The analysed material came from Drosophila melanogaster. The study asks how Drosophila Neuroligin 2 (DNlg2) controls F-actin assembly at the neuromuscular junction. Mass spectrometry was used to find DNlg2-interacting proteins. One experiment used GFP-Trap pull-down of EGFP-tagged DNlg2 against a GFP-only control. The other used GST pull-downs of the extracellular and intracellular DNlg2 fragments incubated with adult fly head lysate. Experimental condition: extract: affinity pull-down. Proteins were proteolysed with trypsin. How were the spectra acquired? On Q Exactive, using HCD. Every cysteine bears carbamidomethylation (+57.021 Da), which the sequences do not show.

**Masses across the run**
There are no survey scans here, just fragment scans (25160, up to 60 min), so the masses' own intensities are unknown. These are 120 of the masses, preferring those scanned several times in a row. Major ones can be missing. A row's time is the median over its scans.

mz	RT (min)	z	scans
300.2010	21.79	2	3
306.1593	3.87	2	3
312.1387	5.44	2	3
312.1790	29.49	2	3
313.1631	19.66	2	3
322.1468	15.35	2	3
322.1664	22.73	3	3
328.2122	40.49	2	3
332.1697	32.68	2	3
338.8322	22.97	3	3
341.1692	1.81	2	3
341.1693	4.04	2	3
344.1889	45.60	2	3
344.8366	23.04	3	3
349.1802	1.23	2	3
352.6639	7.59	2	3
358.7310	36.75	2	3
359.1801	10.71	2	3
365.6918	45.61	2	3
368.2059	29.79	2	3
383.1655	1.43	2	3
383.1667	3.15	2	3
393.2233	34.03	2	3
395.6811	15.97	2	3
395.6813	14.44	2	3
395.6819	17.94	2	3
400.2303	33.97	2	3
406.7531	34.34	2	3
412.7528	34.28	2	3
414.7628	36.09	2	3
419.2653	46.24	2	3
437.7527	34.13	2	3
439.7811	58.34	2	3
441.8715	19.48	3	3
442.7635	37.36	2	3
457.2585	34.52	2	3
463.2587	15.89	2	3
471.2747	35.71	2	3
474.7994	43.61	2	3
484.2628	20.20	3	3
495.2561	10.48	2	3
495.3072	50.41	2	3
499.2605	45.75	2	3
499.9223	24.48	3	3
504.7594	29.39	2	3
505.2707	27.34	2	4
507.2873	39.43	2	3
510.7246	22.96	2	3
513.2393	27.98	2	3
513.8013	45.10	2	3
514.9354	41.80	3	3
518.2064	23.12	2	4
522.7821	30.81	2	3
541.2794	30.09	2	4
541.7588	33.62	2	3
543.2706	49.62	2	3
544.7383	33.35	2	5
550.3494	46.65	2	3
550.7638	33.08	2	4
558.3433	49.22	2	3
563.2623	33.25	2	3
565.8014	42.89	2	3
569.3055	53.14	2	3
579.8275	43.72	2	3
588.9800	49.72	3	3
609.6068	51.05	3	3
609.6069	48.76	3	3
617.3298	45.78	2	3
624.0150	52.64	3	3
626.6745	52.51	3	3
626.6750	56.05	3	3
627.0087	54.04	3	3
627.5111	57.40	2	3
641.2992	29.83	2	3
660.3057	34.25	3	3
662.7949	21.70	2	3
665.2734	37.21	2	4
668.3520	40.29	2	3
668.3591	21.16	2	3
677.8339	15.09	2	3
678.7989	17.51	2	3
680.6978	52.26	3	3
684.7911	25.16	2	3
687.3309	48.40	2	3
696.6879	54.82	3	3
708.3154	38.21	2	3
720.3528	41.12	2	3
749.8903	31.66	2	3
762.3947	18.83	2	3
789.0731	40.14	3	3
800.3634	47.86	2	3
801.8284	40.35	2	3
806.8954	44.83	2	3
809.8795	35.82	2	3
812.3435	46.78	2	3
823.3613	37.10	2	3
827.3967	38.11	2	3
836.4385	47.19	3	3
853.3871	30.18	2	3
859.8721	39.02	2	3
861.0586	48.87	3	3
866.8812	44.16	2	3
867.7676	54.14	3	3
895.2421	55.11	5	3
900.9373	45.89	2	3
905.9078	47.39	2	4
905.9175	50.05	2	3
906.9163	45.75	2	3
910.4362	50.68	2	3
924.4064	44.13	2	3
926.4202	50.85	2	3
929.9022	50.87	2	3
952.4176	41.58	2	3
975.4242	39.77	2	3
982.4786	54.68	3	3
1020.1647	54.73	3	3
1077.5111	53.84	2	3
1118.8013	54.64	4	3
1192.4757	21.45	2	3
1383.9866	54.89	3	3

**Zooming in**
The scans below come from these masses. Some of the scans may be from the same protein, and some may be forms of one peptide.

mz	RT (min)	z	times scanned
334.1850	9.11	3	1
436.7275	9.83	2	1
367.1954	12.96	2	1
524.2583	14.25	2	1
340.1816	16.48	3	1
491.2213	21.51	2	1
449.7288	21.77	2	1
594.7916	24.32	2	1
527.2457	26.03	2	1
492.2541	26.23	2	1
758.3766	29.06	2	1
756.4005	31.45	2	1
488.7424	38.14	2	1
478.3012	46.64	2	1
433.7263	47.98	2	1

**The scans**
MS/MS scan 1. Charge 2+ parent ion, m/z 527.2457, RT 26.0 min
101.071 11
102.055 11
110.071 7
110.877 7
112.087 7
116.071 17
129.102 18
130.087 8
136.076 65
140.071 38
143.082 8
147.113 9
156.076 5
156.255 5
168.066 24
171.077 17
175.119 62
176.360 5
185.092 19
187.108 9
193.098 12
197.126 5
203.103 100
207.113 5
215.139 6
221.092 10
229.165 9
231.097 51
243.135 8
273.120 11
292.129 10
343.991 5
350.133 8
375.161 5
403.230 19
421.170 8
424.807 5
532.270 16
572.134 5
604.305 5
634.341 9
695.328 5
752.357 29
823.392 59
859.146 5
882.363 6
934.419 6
Potential peptides:
1) TEAGYEIDR - confident
Annotated peaks: 102.055 is imm E, 112.087 is imm R-NH3, 136.076 is imm Y, 175.119 is y1, 193.098 is internal GY-CO, 203.103 is a2, 215.139 is internal EI-CO, 221.092 is internal GY, 231.097 is b2, 243.135 is internal EI, 273.120 is y2-NH3, 292.129 is internal AGY, 350.133 is internal GYE, 403.230 is y3, 421.170 is internal EAGY, 532.270 is y4, 695.328 is y5, 752.357 is y6, 823.392 is y7, 934.419 is y8-H2O

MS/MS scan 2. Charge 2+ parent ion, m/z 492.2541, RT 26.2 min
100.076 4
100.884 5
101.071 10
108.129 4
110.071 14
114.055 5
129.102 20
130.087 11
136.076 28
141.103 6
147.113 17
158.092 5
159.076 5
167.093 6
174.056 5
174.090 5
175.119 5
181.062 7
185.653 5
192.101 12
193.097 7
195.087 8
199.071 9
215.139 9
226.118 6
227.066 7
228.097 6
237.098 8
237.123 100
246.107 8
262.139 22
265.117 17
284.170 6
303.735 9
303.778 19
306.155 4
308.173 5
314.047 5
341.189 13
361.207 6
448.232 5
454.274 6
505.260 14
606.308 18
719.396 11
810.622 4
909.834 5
Potential peptides:
1) TYITGSVDK - confident
Annotated peaks: 129.102 is y1-H2O, 130.087 is y1-NH3, 136.076 is imm Y, 147.113 is y1, 159.076 is internal TG, 215.139 is internal IT, 228.097 is internal TGS-H2O, 237.123 is a2, 246.107 is internal TGS, 262.139 is y2, 265.117 is b2, 361.207 is y3, 505.260 is y5, 606.308 is y6, 719.396 is y7

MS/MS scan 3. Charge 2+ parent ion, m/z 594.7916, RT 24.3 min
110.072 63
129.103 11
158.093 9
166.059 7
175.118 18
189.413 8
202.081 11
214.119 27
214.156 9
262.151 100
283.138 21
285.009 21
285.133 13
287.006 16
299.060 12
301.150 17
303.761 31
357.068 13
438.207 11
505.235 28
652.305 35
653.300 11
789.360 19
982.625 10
Potential peptides:
1) VNSVHFAGDSR - confident
Annotated peaks: 110.072 is imm H, 158.093 is y1-NH3, 175.118 is y1, 202.081 is internal NS, 214.119 is b2, 262.151 is y2, 283.138 is b3-H2O, 285.133 is internal HF, 301.150 is b3, 438.207 is internal NSVH, 505.235 is y5, 652.305 is y6, 789.360 is y7

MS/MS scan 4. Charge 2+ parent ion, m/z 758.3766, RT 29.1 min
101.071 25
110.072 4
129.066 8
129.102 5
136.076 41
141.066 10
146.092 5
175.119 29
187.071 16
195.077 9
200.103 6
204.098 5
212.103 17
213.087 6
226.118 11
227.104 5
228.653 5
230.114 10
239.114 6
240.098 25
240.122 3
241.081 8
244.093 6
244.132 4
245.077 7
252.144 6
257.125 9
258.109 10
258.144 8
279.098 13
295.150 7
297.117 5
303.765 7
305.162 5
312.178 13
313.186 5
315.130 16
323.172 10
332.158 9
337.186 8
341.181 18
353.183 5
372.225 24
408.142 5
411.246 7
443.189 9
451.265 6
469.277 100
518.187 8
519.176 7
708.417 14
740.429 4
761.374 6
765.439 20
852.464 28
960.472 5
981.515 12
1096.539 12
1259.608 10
Potential peptides:
1) ADQQIAQYEPPQK - confident
Annotated peaks: 101.071 is imm Q, 129.102 is y1-H2O, 136.076 is imm Y, 187.071 is b2, 258.144 is y2-NH3, 297.117 is b3-H2O, 313.186 is internal QIA, 315.130 is b3, 323.172 is internal PPQ, 372.225 is y3, 443.189 is b4, 451.265 is y4-H2O, 469.277 is y4, 761.374 is y6, 960.472 is y8
Likely interfering peptide: QEYDESGPSIVHR, charge 2, m/z 758.85; its peaks: 175.119 is y1, 258.109 is b2, 312.178 is y2, 411.246 is y3, 708.417 is y6, 765.439 is y7, 852.464 is y8, 981.515 is y9, 1096.539 is y10, 1259.608 is y11

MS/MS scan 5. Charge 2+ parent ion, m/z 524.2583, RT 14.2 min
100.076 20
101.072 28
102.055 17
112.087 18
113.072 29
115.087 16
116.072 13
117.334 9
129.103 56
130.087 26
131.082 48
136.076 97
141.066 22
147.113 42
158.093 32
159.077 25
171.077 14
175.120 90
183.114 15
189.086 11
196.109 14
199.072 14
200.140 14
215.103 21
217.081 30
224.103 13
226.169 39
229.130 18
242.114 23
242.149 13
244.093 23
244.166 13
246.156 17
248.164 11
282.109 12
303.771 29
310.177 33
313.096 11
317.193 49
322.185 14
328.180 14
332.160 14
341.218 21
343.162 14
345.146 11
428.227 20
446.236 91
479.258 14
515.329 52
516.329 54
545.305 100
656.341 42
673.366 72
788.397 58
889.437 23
Potential peptides:
1) GTTDQVEAAR - confident
Annotated peaks: 101.072 is imm Q, 102.055 is imm E, 112.087 is imm R-NH3, 131.082 is a2, 141.066 is b2-H2O, 158.093 is y1-NH3, 159.077 is b2, 175.120 is y1, 189.086 is internal TD-CO, 199.072 is internal TD-H2O, 217.081 is internal TD, 229.130 is y2-NH3, 242.114 is b3-H2O, 244.093 is internal DQ, 246.156 is y2, 317.193 is y3, 328.180 is y6-H2O++, 343.162 is internal DQV, 428.227 is y4-H2O, 446.236 is y4, 545.305 is y5, 656.341 is y6-NH3, 673.366 is y6, 788.397 is y7, 889.437 is y8

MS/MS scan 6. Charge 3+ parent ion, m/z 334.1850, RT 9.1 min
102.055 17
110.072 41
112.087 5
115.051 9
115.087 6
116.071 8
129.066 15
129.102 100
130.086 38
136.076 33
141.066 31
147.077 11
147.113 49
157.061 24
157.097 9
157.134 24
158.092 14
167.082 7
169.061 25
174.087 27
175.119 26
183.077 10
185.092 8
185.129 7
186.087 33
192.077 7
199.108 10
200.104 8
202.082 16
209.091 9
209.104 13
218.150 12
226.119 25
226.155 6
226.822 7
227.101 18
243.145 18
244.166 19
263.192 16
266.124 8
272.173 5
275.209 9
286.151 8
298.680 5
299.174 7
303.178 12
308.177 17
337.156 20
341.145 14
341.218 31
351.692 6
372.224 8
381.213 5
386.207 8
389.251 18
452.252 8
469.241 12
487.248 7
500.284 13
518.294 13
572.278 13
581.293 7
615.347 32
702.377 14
Potential peptides:
1) LANSPENKK - confident
Annotated peaks: 102.055 is imm E, 129.102 is y1-H2O, 130.086 is y1-NH3, 147.113 is y1, 157.134 is a2, 185.129 is b2, 275.209 is y2, 299.174 is b3, 308.177 is y5++, 341.145 is internal PEN, 351.692 is y6++, 372.224 is y3-NH3, 386.207 is b4, 389.251 is y3, 469.241 is internal PENK, 500.284 is y4-H2O, 518.294 is y4, 615.347 is y5, 702.377 is y6

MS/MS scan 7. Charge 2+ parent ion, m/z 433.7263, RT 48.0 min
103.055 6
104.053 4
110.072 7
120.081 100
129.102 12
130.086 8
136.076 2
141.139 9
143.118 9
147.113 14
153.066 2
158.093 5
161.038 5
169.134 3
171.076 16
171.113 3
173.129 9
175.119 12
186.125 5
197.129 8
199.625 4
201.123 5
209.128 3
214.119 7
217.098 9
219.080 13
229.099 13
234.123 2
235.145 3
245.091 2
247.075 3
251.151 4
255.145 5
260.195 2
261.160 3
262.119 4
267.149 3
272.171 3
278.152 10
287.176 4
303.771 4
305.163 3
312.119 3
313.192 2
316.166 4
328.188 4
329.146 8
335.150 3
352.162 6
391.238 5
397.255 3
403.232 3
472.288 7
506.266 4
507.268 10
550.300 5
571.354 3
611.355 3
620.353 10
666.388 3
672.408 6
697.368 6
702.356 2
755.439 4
Potential peptides:
1) FNVDLMK - probable
Annotated peaks: 104.053 is imm M, 120.081 is imm F, 129.102 is y1-H2O, 130.086 is y1-NH3, 147.113 is y1, 234.123 is a2, 245.091 is b2-NH3, 262.119 is b2, 278.152 is y2, 328.188 is internal VDL, 329.146 is internal NVD, 391.238 is y3, 506.266 is y4, 702.356 is y6-NH3

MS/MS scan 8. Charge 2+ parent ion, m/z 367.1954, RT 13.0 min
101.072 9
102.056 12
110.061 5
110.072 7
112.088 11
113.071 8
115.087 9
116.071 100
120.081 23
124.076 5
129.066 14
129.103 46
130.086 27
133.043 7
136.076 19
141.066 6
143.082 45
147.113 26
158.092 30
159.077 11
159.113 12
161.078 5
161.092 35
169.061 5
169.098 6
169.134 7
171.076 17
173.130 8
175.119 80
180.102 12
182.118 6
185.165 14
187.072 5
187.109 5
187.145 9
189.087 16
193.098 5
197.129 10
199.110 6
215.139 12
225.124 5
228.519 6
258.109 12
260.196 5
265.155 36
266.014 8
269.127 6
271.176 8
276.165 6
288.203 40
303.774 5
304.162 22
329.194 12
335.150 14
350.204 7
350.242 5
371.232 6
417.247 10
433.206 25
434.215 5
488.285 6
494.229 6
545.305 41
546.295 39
Potential peptides: no peptide assigned

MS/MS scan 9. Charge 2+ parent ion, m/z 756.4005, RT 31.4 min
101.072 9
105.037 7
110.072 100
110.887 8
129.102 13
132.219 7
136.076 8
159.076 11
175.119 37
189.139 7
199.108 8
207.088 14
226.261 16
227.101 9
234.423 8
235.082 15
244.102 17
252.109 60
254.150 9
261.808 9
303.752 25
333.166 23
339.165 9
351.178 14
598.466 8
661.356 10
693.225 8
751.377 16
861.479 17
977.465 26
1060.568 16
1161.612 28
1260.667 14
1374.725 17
Potential peptides:
1) HNVTAQSISGTGALR - confident
Annotated peaks: 101.072 is imm Q, 110.072 is imm H, 159.076 is internal GT, 175.119 is y1, 235.082 is b2-NH3, 252.109 is b2, 333.166 is b3-H2O, 351.178 is b3, 661.356 is y7, 861.479 is y9, 977.465 is b10-H2O, 1060.568 is y11, 1161.612 is y12, 1260.667 is y13, 1374.725 is y14

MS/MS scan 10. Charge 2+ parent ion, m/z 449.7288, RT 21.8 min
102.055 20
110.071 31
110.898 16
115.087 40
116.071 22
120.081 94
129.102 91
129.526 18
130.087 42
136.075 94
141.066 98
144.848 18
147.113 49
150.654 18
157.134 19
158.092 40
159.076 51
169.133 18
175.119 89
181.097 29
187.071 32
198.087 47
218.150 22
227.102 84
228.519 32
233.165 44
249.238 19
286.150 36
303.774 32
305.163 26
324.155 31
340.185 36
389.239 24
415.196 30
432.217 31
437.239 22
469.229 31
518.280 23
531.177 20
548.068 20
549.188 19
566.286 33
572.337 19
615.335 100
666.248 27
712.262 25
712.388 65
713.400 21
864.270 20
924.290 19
Potential peptides:
1) ADPPELEK - probable
Annotated peaks: 102.055 is imm E, 129.102 is y1-H2O, 130.087 is y1-NH3, 147.113 is y1, 159.076 is a2, 187.071 is b2, 324.155 is internal PPE, 340.185 is internal PEL, 389.239 is y3, 437.239 is internal PPEL, 469.229 is internal PELE, 518.280 is y4, 566.286 is internal PPELE, 615.335 is y5, 712.388 is y6

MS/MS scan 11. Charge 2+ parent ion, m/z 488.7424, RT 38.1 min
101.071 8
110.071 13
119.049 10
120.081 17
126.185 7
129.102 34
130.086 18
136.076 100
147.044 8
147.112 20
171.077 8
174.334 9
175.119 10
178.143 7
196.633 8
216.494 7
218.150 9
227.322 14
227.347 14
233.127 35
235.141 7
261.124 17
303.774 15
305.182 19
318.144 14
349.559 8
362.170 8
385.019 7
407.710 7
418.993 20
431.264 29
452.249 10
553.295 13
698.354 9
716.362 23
Potential peptides:
1) YPYTFSAK - confident
Annotated peaks: 120.081 is imm F, 129.102 is y1-H2O, 130.086 is y1-NH3, 136.076 is imm Y, 147.112 is y1, 218.150 is y2, 233.127 is a2, 261.124 is b2, 305.182 is y3, 362.170 is internal PYT, 452.249 is y4, 553.295 is y5, 698.354 is y6-H2O, 716.362 is y6

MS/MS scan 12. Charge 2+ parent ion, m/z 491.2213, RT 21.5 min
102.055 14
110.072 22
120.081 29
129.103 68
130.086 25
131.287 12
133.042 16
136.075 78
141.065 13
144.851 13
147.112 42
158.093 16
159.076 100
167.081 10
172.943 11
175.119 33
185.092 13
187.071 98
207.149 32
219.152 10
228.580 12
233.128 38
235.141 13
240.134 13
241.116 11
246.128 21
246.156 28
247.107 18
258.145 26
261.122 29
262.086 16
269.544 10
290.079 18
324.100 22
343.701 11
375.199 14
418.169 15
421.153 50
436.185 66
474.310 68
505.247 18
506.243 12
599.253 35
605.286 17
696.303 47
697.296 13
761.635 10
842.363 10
Potential peptides:
1) DAVPYCEK - confident
Annotated peaks: 102.055 is imm E, 129.103 is y1-H2O, 130.086 is y1-NH3, 133.042 is imm C(cam), 136.075 is imm Y, 147.112 is y1, 159.076 is a2, 187.071 is b2, 233.128 is internal PY-CO, 258.145 is a3, 261.122 is internal PY, 262.086 is internal CE-CO, 290.079 is internal CE, 324.100 is internal YC, 421.153 is internal PYC, 436.185 is y3, 599.253 is y4, 696.303 is y5

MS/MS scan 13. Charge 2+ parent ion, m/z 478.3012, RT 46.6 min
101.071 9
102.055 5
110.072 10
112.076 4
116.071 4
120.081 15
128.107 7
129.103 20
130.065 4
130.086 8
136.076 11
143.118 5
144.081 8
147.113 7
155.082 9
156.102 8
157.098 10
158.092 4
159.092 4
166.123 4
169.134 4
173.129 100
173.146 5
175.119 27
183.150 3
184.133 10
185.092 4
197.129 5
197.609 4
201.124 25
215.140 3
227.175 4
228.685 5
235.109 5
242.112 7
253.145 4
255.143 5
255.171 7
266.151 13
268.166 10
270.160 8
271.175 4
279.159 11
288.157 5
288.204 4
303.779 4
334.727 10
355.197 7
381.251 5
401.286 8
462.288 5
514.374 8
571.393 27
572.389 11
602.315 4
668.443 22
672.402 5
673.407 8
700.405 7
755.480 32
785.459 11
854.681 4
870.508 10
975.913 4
Potential peptides:
1) TVSPGLILR - confident
Annotated peaks: 155.082 is internal PG, 157.098 is internal SP-CO, 158.092 is y1-NH3, 173.129 is a2, 175.119 is y1, 185.092 is internal SP, 201.124 is b2, 227.175 is internal LI, 242.112 is internal SPG, 268.166 is internal PGL, 271.175 is y2-NH3, 288.157 is b3, 288.204 is y2, 334.727 is y6++, 355.197 is internal SPGL, 381.251 is internal PGLI, 401.286 is y3, 514.374 is y4, 571.393 is y5, 668.443 is y6, 755.480 is y7

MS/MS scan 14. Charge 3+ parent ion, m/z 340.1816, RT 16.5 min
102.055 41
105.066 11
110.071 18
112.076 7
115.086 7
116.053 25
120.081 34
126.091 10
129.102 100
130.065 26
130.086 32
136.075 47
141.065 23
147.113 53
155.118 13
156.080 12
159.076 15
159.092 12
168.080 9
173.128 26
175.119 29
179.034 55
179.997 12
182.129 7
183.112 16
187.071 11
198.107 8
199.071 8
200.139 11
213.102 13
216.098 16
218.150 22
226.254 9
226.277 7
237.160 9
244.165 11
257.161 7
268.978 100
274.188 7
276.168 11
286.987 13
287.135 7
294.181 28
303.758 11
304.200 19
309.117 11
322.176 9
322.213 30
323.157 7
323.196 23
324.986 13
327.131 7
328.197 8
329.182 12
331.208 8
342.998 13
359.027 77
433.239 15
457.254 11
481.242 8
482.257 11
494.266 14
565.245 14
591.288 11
Potential peptides:
1) KAWAESQAK - confident
Annotated peaks: 102.055 is imm E, 129.102 is y1-H2O, 130.086 is y1-NH3, 147.113 is y1, 159.092 is imm W, 182.129 is b2-H2O, 183.112 is b2-NH3, 200.139 is b2, 218.150 is y2, 328.197 is y3-H2O, 329.182 is y3-NH3, 433.239 is y4, 457.254 is b4

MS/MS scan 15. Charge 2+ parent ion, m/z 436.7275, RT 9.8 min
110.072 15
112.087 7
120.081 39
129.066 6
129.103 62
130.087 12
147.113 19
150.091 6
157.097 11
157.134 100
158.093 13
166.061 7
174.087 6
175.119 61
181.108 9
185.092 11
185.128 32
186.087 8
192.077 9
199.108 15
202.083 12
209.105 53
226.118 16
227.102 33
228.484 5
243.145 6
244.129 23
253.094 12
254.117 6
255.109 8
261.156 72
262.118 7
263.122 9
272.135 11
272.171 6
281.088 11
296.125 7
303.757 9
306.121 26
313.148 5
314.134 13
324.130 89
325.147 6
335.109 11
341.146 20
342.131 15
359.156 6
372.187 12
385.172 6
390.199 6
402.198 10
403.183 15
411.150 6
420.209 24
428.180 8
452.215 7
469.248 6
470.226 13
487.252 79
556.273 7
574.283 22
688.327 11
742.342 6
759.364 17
Relative to scan 6, the neutral mass is about 128.09 Da lighter. Recurring here: scan 6's b2 and y1. Moved by the same mass, divided by the ion's charge: scan 6's y3 to 261.156 (y2 here), y4 to 390.199 (y3 here), y5 to 487.252 (y4 here), y5++ to 244.129 (y4++ here), y6 to 574.283 (y5 here).
Potential peptides:
1) LANSPENK - confident
Annotated peaks: 129.103 is y1-H2O, 130.087 is y1-NH3, 147.113 is y1, 157.134 is a2, 185.128 is b2, 243.145 is y2-H2O, 244.129 is y4++, 261.156 is y2, 296.125 is internal SPE-H2O, 314.134 is internal SPE, 341.146 is internal PEN, 372.187 is y3-H2O, 390.199 is y3, 428.180 is internal NSPE, 470.226 is y4-NH3, 487.252 is y4, 556.273 is y5-H2O, 574.283 is y5, 688.327 is y6, 742.342 is y7-NH3, 759.364 is y7

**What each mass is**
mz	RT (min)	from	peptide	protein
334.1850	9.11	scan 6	LANSPENKK	roh
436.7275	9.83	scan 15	LANSPENK	roh
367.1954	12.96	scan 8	not assigned	-
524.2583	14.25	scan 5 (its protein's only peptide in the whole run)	GTTDQVEAAR	Psi (rests on one peptide)
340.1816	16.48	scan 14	KAWAESQAK	roh
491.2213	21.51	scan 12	DAVPYCEK	Unc-115a
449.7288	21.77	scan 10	ADPPELEK	inaD
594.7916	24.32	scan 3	VNSVHFAGDSR	Gbeta76C
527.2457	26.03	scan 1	TEAGYEIDR	inaD
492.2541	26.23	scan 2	TYITGSVDK	Gbeta76C
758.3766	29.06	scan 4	ADQQIAQYEPPQK	Gbeta76C
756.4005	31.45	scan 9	HNVTAQSISGTGALR	Got2-RA
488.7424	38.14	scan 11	YPYTFSAK	roh
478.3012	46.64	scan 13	TVSPGLILR	Unc-115a
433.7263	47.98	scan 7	FNVDLMK	inaD

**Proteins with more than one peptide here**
- Scans 1, 7 and 10: 3 peptides of Inactivation-no-after-potential D protein (inaD, Q24008). These scans cover residues 199-207 and 575-589 of its 674 residues.
- Scans 2, 3 and 4: 3 peptides of Guanine nucleotide-binding protein subunit beta-2 (Gbeta76C, P29829). These scans cover residues 62-72, 204-212 and 263-275 of its 346 residues.
- Scans 6, 11, 14 and 15: 4 peptides of Reduction of Rh1, isoform A (roh, Q0E8X7). These scans cover residues 17-24 and 60-76 of its 82 residues.
- Scans 12 and 13: 2 peptides of Uncoordinated 115a, isoform B (Unc-115a, E1JIH3). These scans cover residues 253-260 and 390-398 of its 844 residues.